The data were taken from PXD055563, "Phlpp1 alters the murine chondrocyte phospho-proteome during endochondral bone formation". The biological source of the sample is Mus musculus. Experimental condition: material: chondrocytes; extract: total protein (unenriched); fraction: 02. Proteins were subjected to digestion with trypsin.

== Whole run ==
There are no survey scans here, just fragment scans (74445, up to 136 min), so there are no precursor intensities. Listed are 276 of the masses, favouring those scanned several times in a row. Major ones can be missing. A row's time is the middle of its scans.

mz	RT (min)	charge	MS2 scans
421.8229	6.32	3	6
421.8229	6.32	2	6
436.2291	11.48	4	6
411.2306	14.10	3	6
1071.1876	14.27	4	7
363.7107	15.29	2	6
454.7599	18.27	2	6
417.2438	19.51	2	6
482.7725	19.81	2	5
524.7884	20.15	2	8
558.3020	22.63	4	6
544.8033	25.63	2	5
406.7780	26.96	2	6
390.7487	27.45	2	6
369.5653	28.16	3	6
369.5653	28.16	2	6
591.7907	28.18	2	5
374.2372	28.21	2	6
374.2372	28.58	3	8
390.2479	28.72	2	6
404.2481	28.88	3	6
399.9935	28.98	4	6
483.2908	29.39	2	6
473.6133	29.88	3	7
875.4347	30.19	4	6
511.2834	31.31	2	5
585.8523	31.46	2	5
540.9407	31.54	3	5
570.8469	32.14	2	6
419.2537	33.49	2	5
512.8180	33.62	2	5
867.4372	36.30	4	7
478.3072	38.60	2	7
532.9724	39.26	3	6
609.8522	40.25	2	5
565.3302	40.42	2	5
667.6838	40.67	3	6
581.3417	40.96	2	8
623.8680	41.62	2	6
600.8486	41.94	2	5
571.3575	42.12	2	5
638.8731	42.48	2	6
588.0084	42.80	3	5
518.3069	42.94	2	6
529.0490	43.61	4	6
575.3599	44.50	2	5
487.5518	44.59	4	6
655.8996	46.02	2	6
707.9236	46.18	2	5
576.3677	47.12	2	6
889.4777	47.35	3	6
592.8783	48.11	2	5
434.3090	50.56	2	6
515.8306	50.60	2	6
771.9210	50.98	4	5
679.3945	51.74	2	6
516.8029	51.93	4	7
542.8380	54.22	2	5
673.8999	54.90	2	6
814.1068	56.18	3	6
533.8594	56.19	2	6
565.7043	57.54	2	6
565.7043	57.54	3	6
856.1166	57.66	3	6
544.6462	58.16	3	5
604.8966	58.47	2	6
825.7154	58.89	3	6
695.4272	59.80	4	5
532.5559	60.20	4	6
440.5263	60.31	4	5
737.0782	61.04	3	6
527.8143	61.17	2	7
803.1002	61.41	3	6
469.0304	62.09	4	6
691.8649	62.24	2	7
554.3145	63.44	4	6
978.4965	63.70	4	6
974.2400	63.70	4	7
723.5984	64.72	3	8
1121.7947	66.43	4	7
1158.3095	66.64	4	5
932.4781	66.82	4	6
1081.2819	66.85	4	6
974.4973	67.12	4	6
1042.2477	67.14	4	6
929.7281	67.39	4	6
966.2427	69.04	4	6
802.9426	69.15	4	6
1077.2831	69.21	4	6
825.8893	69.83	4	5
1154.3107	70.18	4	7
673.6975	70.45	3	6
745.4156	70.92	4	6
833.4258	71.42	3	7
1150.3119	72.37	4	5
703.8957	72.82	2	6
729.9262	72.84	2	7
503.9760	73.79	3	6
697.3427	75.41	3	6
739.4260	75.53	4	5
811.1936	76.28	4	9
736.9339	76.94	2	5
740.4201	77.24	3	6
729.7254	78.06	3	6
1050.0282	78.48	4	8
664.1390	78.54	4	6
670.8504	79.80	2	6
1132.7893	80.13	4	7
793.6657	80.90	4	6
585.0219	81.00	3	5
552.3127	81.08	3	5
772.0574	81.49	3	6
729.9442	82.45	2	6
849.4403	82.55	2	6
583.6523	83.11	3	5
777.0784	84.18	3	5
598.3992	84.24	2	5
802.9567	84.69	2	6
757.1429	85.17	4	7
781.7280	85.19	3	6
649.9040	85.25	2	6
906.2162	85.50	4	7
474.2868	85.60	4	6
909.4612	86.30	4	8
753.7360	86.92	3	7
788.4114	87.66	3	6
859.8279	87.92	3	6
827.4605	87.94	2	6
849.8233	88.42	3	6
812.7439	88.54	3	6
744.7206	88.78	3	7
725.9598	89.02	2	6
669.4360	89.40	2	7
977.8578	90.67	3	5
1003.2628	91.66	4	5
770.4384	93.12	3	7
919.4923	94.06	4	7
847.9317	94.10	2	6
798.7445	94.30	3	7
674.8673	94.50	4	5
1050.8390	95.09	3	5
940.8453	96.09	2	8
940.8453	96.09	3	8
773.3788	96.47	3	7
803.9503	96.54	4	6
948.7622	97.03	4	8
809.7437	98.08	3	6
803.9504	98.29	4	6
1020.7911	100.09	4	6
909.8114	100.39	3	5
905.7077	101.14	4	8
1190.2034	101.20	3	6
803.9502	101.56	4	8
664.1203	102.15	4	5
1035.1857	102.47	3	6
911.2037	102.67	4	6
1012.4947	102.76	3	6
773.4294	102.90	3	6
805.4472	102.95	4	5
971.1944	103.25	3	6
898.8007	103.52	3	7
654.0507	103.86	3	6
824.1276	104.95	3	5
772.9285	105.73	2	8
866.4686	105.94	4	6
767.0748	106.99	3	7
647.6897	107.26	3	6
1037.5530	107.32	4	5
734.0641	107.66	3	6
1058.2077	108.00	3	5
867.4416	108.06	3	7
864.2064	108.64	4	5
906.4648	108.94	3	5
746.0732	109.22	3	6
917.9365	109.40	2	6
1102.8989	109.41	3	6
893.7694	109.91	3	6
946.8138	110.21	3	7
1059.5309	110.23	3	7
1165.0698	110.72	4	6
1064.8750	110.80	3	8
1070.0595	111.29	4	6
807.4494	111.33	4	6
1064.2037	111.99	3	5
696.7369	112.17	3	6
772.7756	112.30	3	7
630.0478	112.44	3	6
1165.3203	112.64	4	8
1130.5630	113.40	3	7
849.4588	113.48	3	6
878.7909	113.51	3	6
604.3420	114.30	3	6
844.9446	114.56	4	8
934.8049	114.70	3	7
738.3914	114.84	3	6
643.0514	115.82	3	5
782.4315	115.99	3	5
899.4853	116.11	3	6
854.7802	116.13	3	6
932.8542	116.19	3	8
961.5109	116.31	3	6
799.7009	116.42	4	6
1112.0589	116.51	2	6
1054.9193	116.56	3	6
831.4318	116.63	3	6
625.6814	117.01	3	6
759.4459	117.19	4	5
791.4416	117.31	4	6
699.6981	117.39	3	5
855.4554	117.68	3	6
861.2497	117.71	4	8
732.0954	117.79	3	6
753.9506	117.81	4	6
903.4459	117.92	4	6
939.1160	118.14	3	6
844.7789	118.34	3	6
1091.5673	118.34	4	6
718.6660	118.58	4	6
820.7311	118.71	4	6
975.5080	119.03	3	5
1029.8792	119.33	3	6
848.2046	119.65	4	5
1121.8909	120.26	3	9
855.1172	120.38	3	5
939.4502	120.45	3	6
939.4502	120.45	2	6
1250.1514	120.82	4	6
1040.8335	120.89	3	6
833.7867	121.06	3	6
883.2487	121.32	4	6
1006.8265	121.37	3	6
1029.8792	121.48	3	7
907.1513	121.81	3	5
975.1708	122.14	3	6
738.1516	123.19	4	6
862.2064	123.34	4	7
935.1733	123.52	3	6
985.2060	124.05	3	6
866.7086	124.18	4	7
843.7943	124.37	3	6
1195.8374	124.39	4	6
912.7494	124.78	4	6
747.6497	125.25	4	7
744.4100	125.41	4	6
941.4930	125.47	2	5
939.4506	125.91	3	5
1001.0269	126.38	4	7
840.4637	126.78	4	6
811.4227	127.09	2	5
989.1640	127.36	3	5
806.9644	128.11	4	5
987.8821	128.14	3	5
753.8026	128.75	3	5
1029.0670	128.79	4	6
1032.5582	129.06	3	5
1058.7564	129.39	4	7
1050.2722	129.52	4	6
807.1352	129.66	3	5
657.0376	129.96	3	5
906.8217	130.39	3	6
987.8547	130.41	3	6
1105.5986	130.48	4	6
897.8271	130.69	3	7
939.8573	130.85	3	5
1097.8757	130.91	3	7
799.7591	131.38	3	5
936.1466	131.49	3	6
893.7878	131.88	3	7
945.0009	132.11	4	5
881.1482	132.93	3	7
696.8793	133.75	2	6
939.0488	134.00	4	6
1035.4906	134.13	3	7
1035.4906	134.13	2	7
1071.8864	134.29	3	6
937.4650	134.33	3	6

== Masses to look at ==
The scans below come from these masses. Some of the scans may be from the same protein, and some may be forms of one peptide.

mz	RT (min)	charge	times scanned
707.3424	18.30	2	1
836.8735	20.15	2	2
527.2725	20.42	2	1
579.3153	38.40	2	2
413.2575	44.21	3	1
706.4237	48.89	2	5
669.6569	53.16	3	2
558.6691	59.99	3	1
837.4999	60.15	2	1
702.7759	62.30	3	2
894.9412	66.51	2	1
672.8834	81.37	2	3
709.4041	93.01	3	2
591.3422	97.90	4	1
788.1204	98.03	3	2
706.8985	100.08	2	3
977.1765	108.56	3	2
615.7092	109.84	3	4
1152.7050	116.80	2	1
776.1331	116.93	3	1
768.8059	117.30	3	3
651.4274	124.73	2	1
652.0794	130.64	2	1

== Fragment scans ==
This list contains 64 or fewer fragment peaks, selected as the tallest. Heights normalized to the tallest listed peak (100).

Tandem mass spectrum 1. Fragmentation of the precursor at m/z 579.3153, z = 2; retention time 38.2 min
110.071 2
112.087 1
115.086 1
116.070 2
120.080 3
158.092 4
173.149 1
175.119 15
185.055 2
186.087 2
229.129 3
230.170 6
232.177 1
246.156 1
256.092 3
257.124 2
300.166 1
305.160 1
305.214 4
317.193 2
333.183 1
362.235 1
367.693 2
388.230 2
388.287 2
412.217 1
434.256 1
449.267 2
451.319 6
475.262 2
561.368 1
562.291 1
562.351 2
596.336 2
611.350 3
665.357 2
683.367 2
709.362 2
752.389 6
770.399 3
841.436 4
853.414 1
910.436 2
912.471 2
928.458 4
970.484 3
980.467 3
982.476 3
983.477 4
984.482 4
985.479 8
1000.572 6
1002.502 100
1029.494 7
Best candidate: [TMTpro]-GSFSSAAAR [high, 99%]
From: Integral membrane protein GPR180 (Gpr180, Q8BPS4)
Peaks accounted for: Imm-R-NH3 (112.087), Imm-F (120.080), y1-NH3 (158.092), y1 (175.119), y2-NH3 (229.129), y2 (246.156), y3-NH3 (300.166), tag ion (305.214), y3 (317.193), b1 (362.235), y4 (388.230), b2 (449.267), y5 (475.262), y6 (562.291), b3 (596.336), b4-H2O (665.357), b4 (683.367), y7 (709.362), b5-H2O (752.389), b5 (770.399), b6 (841.436), b7 (912.471)

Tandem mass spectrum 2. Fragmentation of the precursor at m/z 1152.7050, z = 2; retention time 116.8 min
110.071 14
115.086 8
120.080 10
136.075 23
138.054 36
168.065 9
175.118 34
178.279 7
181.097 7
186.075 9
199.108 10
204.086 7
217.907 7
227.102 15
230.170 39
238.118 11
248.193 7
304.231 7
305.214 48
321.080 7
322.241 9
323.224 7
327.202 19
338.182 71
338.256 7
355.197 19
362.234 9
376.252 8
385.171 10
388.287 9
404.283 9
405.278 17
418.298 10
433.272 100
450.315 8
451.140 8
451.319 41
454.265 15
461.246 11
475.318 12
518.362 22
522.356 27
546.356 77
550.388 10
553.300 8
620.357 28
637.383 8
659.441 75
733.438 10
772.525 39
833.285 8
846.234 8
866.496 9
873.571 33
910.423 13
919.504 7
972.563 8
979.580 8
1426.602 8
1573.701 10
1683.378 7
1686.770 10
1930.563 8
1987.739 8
Best candidate: [TMTpro]-QLLLTPSAVVIVEDAK[TMTpro] [high, 99%]
From: Unconventional myosin-Ic (Myo1c, Q9WTI7)
Peaks accounted for: int. TP-H2O (181.097), int. TP (199.108), tag ion (305.214), int. PSAV (355.197), a1 (405.278), b1 (433.272), y1 (451.319), int. PSAVV (454.265), a2 (518.362), y2 (522.356), b2 (546.356), y3-NH3 (620.357), y3 (637.383), b3 (659.441), b4 (772.525), b5 (873.571)

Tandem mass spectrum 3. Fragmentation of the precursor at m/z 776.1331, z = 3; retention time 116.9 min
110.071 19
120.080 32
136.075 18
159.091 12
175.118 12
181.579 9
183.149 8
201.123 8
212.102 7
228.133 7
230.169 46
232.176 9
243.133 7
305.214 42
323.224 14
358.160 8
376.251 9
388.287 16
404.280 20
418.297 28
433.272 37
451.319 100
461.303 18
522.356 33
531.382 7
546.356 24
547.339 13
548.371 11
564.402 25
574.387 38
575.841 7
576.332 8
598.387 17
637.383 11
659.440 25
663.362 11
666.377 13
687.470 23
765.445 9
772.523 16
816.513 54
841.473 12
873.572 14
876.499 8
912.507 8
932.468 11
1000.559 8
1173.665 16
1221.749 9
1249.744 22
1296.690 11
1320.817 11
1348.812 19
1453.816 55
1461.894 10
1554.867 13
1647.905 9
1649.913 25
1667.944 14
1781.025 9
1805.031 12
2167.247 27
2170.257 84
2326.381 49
Best candidate: not identified

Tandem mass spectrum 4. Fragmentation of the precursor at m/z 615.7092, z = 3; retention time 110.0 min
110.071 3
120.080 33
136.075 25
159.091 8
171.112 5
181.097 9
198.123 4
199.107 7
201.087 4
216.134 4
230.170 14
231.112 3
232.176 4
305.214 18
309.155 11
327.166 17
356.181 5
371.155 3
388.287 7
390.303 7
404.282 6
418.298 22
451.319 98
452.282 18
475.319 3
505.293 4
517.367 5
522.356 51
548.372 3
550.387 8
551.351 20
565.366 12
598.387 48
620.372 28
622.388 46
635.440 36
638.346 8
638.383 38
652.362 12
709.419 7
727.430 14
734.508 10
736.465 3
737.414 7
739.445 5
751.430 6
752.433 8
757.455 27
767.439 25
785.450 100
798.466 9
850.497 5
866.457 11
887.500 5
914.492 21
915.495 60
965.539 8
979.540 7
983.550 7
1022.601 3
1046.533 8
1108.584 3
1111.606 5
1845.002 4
Best candidate: [TMTpro]-FVSFPTQVLAK[TMTpro] [high, 99%]
From: Adenosine 3'-phospho 5'-phosphosulfate transporter 1 (Slc35b2, Q91ZN5)
Peaks accounted for: Imm-F (120.080), int. PT-CO (171.112), int. PT-H2O (181.097), int. PT (199.107), tag ion (305.214), int. PTQ-H2O (309.155), int. PTQ (327.166), y1 (451.319), b1 (452.282), y2 (522.356), b2 (551.351), b3-H2O (620.372), y3 (635.440), b3 (638.383), y4 (734.508), a4 (757.455), b4-H2O (767.439), b4 (785.450), b6-H2O (965.539), b6 (983.550), b7 (1111.606)

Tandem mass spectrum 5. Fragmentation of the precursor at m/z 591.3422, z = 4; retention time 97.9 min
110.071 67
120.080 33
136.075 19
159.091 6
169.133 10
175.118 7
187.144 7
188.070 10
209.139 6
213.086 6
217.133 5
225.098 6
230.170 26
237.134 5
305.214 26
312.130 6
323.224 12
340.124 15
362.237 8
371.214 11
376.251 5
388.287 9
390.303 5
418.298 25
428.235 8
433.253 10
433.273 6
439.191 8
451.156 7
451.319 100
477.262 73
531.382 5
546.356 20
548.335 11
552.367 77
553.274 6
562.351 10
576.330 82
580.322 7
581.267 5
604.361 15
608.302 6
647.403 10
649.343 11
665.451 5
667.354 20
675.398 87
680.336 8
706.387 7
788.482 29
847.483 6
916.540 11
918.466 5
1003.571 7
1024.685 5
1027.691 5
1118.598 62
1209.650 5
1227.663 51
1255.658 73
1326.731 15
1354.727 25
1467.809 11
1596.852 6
Best candidate: [TMTpro]-GDVVLQSDHVIETLTK[TMTpro] [high, 99%]
From: Unconventional myosin-Ic (Myo1c, Q9WTI7)
Peaks accounted for: Imm-H (110.071), int. HV-CO (209.139), int. HV (237.134), tag ion (305.214), int. SDH (340.124), b1 (362.237), int. SDHV (439.191), y1 (451.319), b2 (477.262), a3 (548.335), y2 (552.367), b3 (576.330), a4 (647.403), y3 (665.451), b4 (675.398), b5 (788.482), b6 (916.540), b7 (1003.571), b8 (1118.598), a9 (1227.663), b9 (1255.658), a10 (1326.731), b10 (1354.727), b11 (1467.809), b12 (1596.852)

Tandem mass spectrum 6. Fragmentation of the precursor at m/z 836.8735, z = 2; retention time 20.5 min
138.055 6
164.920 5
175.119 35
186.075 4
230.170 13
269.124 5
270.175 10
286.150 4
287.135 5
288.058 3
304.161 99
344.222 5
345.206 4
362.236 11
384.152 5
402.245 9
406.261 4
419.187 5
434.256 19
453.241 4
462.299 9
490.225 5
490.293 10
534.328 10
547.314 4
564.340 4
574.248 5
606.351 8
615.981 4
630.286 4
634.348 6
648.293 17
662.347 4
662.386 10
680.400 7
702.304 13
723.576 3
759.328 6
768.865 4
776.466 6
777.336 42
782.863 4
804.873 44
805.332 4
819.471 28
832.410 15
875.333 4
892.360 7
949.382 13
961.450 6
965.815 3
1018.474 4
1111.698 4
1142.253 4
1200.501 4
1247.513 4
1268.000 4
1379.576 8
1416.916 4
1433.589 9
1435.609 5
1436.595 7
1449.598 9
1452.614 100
Best candidate: [TMTpro]-GQGSM[Oxidation]DEGTADER [high, 99%]
From: Lysosome membrane protein 2 (Scarb2, O35114)
Peaks accounted for: y1 (175.119), y2-H2O (286.150), y2-NH3 (287.135), y2 (304.161), b1 (362.236), y3 (419.187), a2 (462.299), y4 (490.225), b2 (490.293), b3 (547.314), y5-NH3 (574.248), a4 (606.351), y6-H2O (630.286), b4 (634.348), y6 (648.293), y7-H2O (759.328), y7 (777.336), p-CH4SO++ (804.873), b6-CH4SO (832.410), y8-NH3 (875.333), y8 (892.360), b7-CH4SO (961.450), b8-CH4SO (1018.474), y12-CH4SO (1247.513)

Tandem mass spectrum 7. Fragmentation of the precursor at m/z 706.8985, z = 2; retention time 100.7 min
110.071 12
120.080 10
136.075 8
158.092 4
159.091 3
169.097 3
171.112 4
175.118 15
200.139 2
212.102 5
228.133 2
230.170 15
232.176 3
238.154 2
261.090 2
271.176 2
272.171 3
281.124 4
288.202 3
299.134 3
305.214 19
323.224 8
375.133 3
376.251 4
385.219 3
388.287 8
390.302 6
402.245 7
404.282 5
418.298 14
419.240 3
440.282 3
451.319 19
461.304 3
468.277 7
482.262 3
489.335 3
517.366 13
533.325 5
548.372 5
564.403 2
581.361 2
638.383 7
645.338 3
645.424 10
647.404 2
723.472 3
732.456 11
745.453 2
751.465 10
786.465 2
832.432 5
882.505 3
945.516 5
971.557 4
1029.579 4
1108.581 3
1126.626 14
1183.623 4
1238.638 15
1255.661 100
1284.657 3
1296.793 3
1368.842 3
Best candidate: [TMTpro]-YLGLMENLR [high, 99%]
From: Unconventional myosin-Ic (Myo1c, Q9WTI7)
Peaks accounted for: Imm-Y (136.075), y1-NH3 (158.092), y1 (175.118), y2-NH3 (271.176), y2 (288.202), tag ion (305.214), y3-NH3 (385.219), y3 (402.245), a1 (440.282), b1 (468.277), b2 (581.361), b3 (638.383), a4 (723.472), b4 (751.465), y7 (832.432), b5 (882.505), y8 (945.516)

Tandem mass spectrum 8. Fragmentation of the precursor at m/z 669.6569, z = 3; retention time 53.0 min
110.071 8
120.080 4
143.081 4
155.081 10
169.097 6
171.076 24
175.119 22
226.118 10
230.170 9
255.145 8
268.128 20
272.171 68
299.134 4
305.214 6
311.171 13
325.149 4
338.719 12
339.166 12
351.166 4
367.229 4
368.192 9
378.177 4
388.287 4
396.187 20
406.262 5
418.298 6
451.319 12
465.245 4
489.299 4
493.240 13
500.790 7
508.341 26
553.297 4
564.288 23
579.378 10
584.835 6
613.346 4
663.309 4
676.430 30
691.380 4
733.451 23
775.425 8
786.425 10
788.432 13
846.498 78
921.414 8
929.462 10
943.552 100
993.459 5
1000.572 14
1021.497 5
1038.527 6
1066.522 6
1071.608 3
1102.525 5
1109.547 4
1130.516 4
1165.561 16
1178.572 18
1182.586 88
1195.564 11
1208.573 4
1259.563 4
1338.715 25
Best candidate: [TMTpro]-TM[Oxidation]PGGNDHEIFTDPR [fairly high, 90%]
From: Phosphomannomutase 2 (Pmm2, Q9Z2M7)
Peaks accounted for: Imm-H (110.071), Imm-F (120.080), y1 (175.119), y2-NH3 (255.145), y2 (272.171), tag ion (305.214), b1 (406.262), b2-CH4SO (489.299), b2 (553.297), b7-CH4SO (929.462), b7 (993.459), b8-CH4SO (1066.522), a8 (1102.525), b8 (1130.516), b9-CH4SO (1195.564), b9 (1259.563)

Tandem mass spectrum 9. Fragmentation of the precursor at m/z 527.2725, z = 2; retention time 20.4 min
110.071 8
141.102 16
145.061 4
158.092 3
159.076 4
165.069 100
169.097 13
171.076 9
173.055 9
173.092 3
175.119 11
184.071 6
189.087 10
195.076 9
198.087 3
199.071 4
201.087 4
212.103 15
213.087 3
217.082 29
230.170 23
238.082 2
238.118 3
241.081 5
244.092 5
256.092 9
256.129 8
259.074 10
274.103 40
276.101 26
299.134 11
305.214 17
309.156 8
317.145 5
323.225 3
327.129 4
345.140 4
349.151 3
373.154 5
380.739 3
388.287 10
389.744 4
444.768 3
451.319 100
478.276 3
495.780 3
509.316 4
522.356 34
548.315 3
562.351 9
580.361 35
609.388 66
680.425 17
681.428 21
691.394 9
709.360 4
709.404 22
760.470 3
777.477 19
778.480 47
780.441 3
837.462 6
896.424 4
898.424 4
Best candidate: TDGAEEK[TMTpro] [high, 99%]
From: Wings apart-like protein homolog (Wapl, Q65Z40)
Peaks accounted for: a2 (189.087), b2-H2O (199.071), b2 (217.082), int. DGA (244.092), b3-H2O (256.092), b3 (274.103), tag ion (305.214), a4 (317.145), b4-H2O (327.129), b4 (345.140), y1 (451.319), y2-H2O (562.351), y2 (580.361), y3-H2O (691.394), y3 (709.404), y4 (780.441), y5 (837.462)

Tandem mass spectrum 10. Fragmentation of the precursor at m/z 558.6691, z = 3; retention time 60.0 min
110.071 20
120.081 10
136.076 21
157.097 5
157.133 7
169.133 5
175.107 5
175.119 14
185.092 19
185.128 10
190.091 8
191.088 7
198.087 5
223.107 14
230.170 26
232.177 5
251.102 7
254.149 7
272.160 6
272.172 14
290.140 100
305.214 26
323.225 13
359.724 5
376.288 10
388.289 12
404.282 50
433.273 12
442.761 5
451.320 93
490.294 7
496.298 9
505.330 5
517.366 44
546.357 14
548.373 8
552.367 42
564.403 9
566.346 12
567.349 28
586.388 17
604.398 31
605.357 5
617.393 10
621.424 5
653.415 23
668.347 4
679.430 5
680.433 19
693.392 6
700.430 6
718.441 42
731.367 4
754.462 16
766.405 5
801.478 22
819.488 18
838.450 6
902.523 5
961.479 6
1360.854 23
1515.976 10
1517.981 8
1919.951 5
Best candidate: [TMTpro]-VLSNTTTTTK[TMTpro] [high, 99%]
From: Neuroblastoma amplified sequence (Nbas, E9Q411)
Peaks accounted for: tag ion (305.214), a1 (376.288), b1 (404.282), y1 (451.320), b2 (517.366), y2 (552.367), b3-H2O (586.388), b3 (604.398), y3 (653.415), b4-H2O (700.430), b4 (718.441), y4 (754.462), b5-H2O (801.478), b5 (819.488), b6-H2O (902.523)

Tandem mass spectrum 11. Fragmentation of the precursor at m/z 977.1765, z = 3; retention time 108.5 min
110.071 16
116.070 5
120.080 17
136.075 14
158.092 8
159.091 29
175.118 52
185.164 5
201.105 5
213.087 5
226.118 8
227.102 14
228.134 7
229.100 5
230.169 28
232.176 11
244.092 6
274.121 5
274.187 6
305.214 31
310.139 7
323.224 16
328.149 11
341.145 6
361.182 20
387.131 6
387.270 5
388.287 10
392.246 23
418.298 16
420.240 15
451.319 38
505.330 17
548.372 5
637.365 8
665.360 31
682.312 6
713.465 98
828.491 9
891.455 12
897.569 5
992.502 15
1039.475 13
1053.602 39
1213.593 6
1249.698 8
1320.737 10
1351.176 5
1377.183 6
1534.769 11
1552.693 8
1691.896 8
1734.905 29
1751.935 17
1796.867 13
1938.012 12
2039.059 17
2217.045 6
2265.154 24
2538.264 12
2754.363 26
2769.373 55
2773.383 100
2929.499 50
Best candidate: [TMTpro]-SLC[Carbamidomethyl]PETWPMWAGRPQDGVAVLVR [high, 99%]
From: Unconventional myosin-Ic (Myo1c, Q9WTI7)
Peaks accounted for: y1-NH3 (158.092), Imm-W (159.091), y1 (175.118), int. PM-CO (201.105), int. PQ (226.118), int. PE (227.102), int. GVA (228.134), int. PM (229.100), int. QD (244.092), int. LC[Carbamidomethyl] (274.121), y2 (274.187), tag ion (305.214), int. PET-H2O (310.139), int. PET (328.149), int. PQD (341.145), int. C[Carbamidomethyl]PE (387.131), y3 (387.270), b1 (392.246), b2 (505.330), a3 (637.365), b3 (665.360), y7 (713.465), y8 (828.491), b5 (891.455), b6 (992.502), y10 (1053.602), b19-H2O++ (1213.593), y12-NH3 (1249.698), y13-NH3 (1320.737), y16-NH3 (1734.905), y16 (1751.935), y17 (1938.012), y18 (2039.059), b16 (2217.045), y20 (2265.154), y22 (2538.264), p (2929.499)

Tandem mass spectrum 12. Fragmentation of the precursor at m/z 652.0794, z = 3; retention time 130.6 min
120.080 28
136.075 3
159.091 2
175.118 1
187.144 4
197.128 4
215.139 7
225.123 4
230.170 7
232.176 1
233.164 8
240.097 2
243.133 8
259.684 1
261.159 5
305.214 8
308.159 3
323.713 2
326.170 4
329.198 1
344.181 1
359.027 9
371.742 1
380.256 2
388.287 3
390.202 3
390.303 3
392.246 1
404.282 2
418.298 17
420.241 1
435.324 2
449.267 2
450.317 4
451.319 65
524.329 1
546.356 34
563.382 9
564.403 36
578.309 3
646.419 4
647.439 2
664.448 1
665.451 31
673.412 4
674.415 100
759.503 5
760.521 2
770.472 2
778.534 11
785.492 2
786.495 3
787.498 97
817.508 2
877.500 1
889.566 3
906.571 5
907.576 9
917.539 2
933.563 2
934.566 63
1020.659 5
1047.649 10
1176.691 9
Best candidate: [TMTpro]-LQQLFIELTLK[TMTpro] [low, 60%]; or [TMTpro]-LQQIFIELTLK[TMTpro] [low, 40%]
From: Unconventional myosin-Ic (Myo1c, Q9WTI7) (or a close relative)
Peaks accounted for, taking the likeliest candidate: Imm-F (120.080), int. LT-CO (187.144), int. LT-H2O (197.128), int. LT (215.139), int. IE-H2O (225.123), int. LF-CO (233.164), int. IE (243.133), int. LF (261.159), tag ion (305.214), int. ELT-H2O (326.170), int. ELT (344.181), int. FIE (390.202), a1 (390.303), b1 (418.298), y1 (451.319), b2 (546.356), y2 (564.403), a3 (646.419), y3-H2O (647.439), y3 (665.451), b3 (674.415), a4 (759.503), y4-H2O (760.521), b4-NH3 (770.472), y4 (778.534), b4 (787.498), y5-H2O (889.566), a5 (906.571), y5 (907.576), b5-NH3 (917.539), b5 (934.566), y6 (1020.659), b6 (1047.649), b7 (1176.691)

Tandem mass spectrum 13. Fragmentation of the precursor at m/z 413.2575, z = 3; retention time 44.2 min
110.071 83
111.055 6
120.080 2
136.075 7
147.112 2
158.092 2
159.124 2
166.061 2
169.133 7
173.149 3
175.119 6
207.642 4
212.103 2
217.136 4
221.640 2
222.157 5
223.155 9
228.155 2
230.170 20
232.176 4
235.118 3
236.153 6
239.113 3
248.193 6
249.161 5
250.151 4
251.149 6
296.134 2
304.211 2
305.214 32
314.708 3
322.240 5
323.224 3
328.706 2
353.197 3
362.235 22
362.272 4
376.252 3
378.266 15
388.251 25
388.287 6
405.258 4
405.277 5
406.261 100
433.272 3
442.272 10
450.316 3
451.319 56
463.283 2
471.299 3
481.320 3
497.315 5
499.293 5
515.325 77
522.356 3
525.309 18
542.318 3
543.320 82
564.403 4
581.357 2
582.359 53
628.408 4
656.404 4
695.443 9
Best candidate: [TMTpro]-ASFLLNLR [fairly high, 85%]
From: Unconventional myosin-Ic (Myo1c, Q9WTI7)
Peaks accounted for: Imm-F (120.080), y1-NH3 (158.092), y1 (175.119), tag ion (305.214), y5++ (314.708), b1 (376.252), y6++ (388.251), b2 (463.283), y4-H2O (497.315), y4 (515.325), a3 (582.359), y5 (628.408)

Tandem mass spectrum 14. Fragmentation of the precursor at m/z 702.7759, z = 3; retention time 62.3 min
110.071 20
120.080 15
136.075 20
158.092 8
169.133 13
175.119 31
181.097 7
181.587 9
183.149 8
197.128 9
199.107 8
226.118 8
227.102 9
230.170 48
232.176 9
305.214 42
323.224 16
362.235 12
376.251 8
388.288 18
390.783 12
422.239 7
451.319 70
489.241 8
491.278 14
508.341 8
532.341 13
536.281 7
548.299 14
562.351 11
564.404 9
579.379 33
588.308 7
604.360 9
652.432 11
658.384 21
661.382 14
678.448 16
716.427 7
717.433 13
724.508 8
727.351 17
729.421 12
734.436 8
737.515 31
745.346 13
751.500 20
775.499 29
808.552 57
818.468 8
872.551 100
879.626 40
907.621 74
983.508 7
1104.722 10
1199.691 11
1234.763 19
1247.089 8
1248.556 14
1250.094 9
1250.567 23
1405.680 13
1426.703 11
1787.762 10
Best candidate: [TMTpro]-K[TMTpro]AVPTEPPVQK[TMTpro] [high, 99%]
From: Adenosine 3'-phospho 5'-phosphosulfate transporter 1 (Slc35b2, Q91ZN5)
Peaks accounted for: int. VP-CO (169.133), int. PT-H2O (181.097), int. VP (197.128), int. PT (199.107), int. EP (227.102), tag ion (305.214), int. PPVQ (422.239), y1 (451.319), y2-NH3 (562.351), y2 (579.379), y3 (678.448), b1 (737.515), y4 (775.499), b2 (808.552), y5 (872.551), a3 (879.626), b3 (907.621), y8 (1199.691), b6 (1234.763)

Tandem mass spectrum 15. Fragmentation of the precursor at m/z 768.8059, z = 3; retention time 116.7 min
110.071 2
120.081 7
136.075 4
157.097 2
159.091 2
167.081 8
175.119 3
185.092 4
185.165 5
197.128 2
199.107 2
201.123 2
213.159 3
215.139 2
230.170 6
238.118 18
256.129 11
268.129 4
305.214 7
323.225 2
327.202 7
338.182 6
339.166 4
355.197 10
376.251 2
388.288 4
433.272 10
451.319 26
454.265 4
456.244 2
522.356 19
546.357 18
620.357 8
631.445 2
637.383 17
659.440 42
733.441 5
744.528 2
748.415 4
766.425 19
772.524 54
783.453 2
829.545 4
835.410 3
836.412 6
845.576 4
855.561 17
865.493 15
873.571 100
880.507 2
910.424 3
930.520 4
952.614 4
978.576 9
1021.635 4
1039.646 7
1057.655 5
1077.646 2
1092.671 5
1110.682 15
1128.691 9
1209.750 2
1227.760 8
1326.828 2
Same neutral mass as scan 2, at another charge and at about the same time. The peaks in common include that scan's b1, b2, b3, b4, b5, y1, y2 and y3.
Best candidate: [TMTpro]-QLLLTPSAVVIVEDAK[TMTpro] [high, 99%]
From: Unconventional myosin-Ic (Myo1c, Q9WTI7)
Peaks accounted for: int. PS-CO (157.097), int. PS-H2O (167.081), int. PS (185.092), int. VI-CO (185.165), int. LT-H2O (197.128), int. TP (199.107), int. VI (213.159), int. LT (215.139), int. PSA-H2O (238.118), int. PSA (256.129), tag ion (305.214), int. PSAV (355.197), b1 (433.272), y1 (451.319), int. PSAVV (454.265), y2 (522.356), b2 (546.357), y3-NH3 (620.357), a3 (631.445), y3 (637.383), b3 (659.440), a4 (744.528), y4-H2O (748.415), y4 (766.425), b4 (772.524), a5 (845.576), b5-H2O (855.561), y5 (865.493), b5 (873.571), b6-H2O (952.614), y6 (978.576), b7-H2O (1039.646), b7 (1057.655), y7 (1077.646), b8-H2O (1110.682), b8 (1128.691), b9-H2O (1209.750), b9 (1227.760), b10 (1326.828)

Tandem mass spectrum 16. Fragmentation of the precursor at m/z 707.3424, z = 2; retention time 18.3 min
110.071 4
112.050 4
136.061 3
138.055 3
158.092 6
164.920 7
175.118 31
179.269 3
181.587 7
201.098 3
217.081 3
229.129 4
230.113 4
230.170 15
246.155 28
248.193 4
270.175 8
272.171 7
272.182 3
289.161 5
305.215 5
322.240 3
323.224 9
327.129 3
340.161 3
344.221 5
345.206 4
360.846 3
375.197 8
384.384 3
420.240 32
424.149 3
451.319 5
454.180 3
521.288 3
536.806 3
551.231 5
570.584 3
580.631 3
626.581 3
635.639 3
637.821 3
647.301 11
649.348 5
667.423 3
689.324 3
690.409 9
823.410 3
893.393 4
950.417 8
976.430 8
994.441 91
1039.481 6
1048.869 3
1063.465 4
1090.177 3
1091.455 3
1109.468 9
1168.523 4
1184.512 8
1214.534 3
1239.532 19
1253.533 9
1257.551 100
Best candidate: [TMTpro]-N[Deamidated]TQSSSEEAR [high, 99%]
From: Neuroblastoma amplified sequence (Nbas, E9Q411)
Peaks accounted for: y1-NH3 (158.092), y1 (175.118), int. SE (217.081), y2-NH3 (229.129), int. TQ (230.113), y2 (246.155), tag ion (305.215), y3 (375.197), b1 (420.240), b2 (521.288), b3 (649.348), b5 (823.410), y8 (893.393), y9-H2O (976.430), y9 (994.441), b7 (1039.481), b8 (1168.523)

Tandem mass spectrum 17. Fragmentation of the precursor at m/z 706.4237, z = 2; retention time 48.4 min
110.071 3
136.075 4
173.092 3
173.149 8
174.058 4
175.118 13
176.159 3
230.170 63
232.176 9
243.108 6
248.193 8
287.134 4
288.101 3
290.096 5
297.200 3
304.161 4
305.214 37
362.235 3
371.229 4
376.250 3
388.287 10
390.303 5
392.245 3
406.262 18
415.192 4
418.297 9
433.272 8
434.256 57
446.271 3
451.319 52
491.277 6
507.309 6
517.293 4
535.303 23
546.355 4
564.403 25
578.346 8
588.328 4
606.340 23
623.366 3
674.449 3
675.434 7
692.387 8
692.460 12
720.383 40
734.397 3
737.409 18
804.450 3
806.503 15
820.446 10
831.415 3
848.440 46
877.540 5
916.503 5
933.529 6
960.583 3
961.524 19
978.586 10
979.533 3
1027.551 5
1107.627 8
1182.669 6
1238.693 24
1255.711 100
Best candidate: [TMTpro]-ETANQLK[TMTpro] [high, 99%]
From: Lysosome membrane protein 2 (Scarb2, O35114)
Peaks accounted for: int. TA (173.092), int. NQ (243.108), int. TAN (287.134), tag ion (305.214), a1 (406.262), int. TANQ (415.192), b1 (434.256), y1 (451.319), a2 (507.309), b2-H2O (517.293), b2 (535.303), y2 (564.403), a3 (578.346), b3-H2O (588.328), b3 (606.340), y3-H2O (674.449), y3-NH3 (675.434), a4 (692.387), y3 (692.460), b4 (720.383), y4 (806.503), a5 (820.446), b5-NH3 (831.415), b5 (848.440), y5 (877.540), a6 (933.529), y6-H2O (960.583), b6 (961.524), y6 (978.586)

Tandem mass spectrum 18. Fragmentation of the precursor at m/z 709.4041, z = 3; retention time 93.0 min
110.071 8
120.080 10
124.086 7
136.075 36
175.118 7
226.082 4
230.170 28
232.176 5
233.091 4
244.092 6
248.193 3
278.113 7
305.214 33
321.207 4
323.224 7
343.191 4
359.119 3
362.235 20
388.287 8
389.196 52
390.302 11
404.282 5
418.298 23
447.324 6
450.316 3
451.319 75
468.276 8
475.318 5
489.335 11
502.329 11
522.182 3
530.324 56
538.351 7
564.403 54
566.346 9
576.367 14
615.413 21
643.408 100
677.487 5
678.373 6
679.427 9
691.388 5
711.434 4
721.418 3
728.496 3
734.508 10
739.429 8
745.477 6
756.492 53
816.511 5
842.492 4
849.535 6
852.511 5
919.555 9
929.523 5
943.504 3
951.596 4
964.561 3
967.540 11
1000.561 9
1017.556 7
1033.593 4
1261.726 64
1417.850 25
Best candidate: unassigned

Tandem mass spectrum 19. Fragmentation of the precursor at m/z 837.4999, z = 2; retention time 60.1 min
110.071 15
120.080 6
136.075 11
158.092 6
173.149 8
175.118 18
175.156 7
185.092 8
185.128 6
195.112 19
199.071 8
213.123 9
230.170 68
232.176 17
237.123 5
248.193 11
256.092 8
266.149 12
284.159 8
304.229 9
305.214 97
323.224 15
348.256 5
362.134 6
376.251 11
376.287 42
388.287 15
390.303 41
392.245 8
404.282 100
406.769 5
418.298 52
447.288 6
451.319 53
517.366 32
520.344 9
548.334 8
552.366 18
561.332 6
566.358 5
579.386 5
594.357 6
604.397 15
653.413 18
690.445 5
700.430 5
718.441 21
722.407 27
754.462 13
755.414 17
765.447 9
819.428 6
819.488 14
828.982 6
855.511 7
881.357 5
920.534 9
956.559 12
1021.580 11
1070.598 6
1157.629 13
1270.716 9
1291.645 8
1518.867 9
Same neutral mass as scan 10, at another charge and at about the same time. Shared peaks include scan 10's b2, b3, b4, b5, y1, y2, y3 and y4.
Best candidate: [TMTpro]-VLSNTTTTTK[TMTpro] [high, 99%]
From: Neuroblastoma amplified sequence (Nbas, E9Q411)
Peaks accounted for: tag ion (305.214), a1 (376.287), b1 (404.282), y1 (451.319), b2 (517.366), y2 (552.366), b3 (604.397), y3 (653.413), a4 (690.445), b4-H2O (700.430), b4 (718.441), y4 (754.462), b5 (819.488), p-NH3++ (828.982), y5 (855.511), b6 (920.534), y6 (956.559), b7 (1021.580), y7 (1070.598), y8 (1157.629), y9 (1270.716)

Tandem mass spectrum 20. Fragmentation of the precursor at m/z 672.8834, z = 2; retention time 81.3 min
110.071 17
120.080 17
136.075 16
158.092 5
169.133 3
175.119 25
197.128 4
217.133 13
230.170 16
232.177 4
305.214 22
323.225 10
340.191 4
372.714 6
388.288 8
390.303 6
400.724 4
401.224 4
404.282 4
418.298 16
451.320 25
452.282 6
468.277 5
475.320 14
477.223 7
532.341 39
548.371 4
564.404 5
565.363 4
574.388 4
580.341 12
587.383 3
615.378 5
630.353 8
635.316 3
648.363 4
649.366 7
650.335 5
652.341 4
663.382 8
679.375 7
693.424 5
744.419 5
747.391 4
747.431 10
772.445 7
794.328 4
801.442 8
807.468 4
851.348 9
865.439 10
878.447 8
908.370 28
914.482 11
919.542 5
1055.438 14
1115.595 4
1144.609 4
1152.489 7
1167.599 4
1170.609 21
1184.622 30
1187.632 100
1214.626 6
Best candidate: [TMTpro]-FQINTYVR [fairly high, 90%]
From: Lysosome membrane protein 2 (Scarb2, O35114)
Peaks accounted for: Imm-F (120.080), Imm-Y (136.075), y1-NH3 (158.092), y1 (175.119), tag ion (305.214), b1 (452.282), b2 (580.341), y5-NH3 (635.316), y5 (652.341), b3 (693.424), b4 (807.468)

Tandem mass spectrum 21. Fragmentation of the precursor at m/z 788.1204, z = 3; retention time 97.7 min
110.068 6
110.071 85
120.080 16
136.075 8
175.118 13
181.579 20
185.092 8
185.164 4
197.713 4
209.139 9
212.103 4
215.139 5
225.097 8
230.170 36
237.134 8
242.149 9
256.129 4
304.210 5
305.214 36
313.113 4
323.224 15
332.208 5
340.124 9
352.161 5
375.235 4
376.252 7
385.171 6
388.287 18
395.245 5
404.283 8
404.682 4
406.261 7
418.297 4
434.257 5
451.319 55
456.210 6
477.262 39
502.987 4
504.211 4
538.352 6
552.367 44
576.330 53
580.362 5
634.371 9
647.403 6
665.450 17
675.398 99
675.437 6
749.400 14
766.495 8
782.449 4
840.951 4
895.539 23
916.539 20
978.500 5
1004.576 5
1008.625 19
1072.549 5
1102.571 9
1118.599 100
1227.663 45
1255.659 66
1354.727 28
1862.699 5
Same neutral mass as scan 5, at another charge and at about the same time. The peaks in common include scan 5's b4, b6, b8, b9, b10, y1, y2 and y3.
Best candidate: [TMTpro]-GDVVLQSDHVIETLTK[TMTpro] [high, 99%]
From: Unconventional myosin-Ic (Myo1c, Q9WTI7)
Peaks accounted for: Imm-H (110.071), int. HV-CO (209.139), int. TL (215.139), int. HV (237.134), int. LQ (242.149), tag ion (305.214), int. SDH (340.124), int. DHV (352.161), y1 (451.319), b2 (477.262), y2 (552.367), b3 (576.330), a4 (647.403), y3 (665.450), b4 (675.398), y4 (766.495), p-NH3+++ (782.449), y5 (895.539), b6 (916.539), y6 (1008.625), b8 (1118.599), a9 (1227.663), b9 (1255.659), b10 (1354.727)

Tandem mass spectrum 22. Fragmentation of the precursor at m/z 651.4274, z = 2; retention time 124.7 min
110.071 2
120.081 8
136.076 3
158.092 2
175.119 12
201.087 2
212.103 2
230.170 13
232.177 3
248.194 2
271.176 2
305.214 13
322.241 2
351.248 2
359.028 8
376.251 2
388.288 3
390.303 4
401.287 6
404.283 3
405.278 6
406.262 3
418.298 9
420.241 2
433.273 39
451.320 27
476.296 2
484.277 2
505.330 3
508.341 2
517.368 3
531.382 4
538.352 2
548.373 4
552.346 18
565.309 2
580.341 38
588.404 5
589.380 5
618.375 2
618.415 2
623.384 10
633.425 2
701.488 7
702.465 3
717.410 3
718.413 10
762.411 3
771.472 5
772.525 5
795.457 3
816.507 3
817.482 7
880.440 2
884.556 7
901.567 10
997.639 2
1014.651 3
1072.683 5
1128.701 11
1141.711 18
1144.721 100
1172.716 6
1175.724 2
Best candidate: [TMTpro]-LLGLAELLR [high, 99%]
From: Neuroblastoma amplified sequence (Nbas, E9Q411)
Peaks accounted for: y1-NH3 (158.092), y1 (175.119), y2-NH3 (271.176), tag ion (305.214), a1 (390.303), y3 (401.287), b1 (418.298), b2 (531.382), b3 (588.404), b4 (701.488), y7 (771.472), b5 (772.525), y8 (884.556), b6 (901.567), b7 (1014.651)

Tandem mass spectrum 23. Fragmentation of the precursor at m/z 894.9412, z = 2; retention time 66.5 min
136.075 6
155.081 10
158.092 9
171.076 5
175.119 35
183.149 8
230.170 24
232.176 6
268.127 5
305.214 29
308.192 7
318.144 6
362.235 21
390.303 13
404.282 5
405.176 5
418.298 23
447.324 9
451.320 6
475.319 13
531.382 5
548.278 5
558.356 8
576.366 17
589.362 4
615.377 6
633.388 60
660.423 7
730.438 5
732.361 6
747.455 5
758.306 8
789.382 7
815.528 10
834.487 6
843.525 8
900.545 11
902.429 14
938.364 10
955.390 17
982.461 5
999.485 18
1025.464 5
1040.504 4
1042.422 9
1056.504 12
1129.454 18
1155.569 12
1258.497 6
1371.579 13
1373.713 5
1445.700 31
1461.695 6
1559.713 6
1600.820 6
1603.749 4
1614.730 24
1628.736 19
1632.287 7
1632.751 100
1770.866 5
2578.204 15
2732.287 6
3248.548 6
Best candidate: [TMTpro]-LLESSPGYSC[Carbamidomethyl]SER [high, 99%]
From: Integral membrane protein GPR180 (Gpr180, Q8BPS4)
Peaks accounted for: Imm-Y (136.075), y1-NH3 (158.092), y1 (175.119), tag ion (305.214), int. PGY (318.144), a1 (390.303), int. SPGY (405.176), b1 (418.298), b2 (531.382), b3 (660.423), b4 (747.455), b5 (834.487), y8-NH3 (938.364), y8 (955.390), y9 (1042.422), y10 (1129.454), y11 (1258.497), y12 (1371.579)

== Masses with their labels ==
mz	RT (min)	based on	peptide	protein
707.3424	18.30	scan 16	[TMTpro]-N[Deamidated]TQSSSEEAR	Nbas
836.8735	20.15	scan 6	[TMTpro]-GQGSM[Oxidation]DEGTADER	Scarb2
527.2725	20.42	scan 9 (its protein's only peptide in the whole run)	TDGAEEK[TMTpro]	Wapl (rests on one peptide)
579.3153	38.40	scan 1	[TMTpro]-GSFSSAAAR	Gpr180
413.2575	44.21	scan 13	[TMTpro]-ASFLLNLR	Myo1c
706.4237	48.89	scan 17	[TMTpro]-ETANQLK[TMTpro]	Scarb2
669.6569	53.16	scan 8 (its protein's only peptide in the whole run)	[TMTpro]-TM[Oxidation]PGGNDHEIFTDPR	Pmm2 (rests on one peptide)
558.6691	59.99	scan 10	[TMTpro]-VLSNTTTTTK[TMTpro]	Nbas
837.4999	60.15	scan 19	[TMTpro]-VLSNTTTTTK[TMTpro]	Nbas
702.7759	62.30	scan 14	[TMTpro]-K[TMTpro]AVPTEPPVQK[TMTpro]	Slc35b2
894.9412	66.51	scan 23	[TMTpro]-LLESSPGYSC[Carbamidomethyl]SER	Gpr180
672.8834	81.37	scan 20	[TMTpro]-FQINTYVR	Scarb2
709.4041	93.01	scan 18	unlabelled	-
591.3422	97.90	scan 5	[TMTpro]-GDVVLQSDHVIETLTK[TMTpro]	Myo1c
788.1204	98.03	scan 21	[TMTpro]-GDVVLQSDHVIETLTK[TMTpro]	Myo1c
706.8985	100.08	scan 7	[TMTpro]-YLGLMENLR	Myo1c
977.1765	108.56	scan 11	[TMTpro]-SLC[Carbamidomethyl]PETWPMWAGRPQDGVAVLVR	Myo1c
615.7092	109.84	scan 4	[TMTpro]-FVSFPTQVLAK[TMTpro]	Slc35b2
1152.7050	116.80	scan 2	[TMTpro]-QLLLTPSAVVIVEDAK[TMTpro]	Myo1c
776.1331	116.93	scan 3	unlabelled	-
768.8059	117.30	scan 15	[TMTpro]-QLLLTPSAVVIVEDAK[TMTpro]	Myo1c
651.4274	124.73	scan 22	[TMTpro]-LLGLAELLR	Nbas
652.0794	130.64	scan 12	[TMTpro]-LQQLFIELTLK[TMTpro] (I or L uncertain)	Myo1c (or a close relative)

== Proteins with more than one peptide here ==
- Scans 1 and 23: 2 peptides of Integral membrane protein GPR180 (Gpr180, Q8BPS4). These scans cover residues 28-36 and 83-95 of its 441 residues.
- Scans 2, 5, 7, 11, 12, 13, 15 and 21: 6 peptides of Unconventional myosin-Ic (Myo1c, Q9WTI7). These scans cover residues 445-455, 648-656, 677-699, 814-821, 939-954 and 990-1005 of its 1063 residues. 1 of the peptides could also come from a close relative.
- Scans 4 and 14: 2 peptides of Adenosine 3'-phospho 5'-phosphosulfate transporter 1 (Slc35b2, Q91ZN5). These scans cover residues 206-216 and 420-430 of its 431 residues.
- Scans 6, 17 and 20: 3 peptides of Lysosome membrane protein 2 (Scarb2, O35114). These scans cover residues 383-390, 420-426 and 460-472 of its 478 residues.
- Scans 10, 16, 19 and 22: 3 peptides of Neuroblastoma amplified sequence (Nbas, E9Q411). These scans cover residues 1063-1072, 1261-1269 and 1414-1423 of its 2356 residues.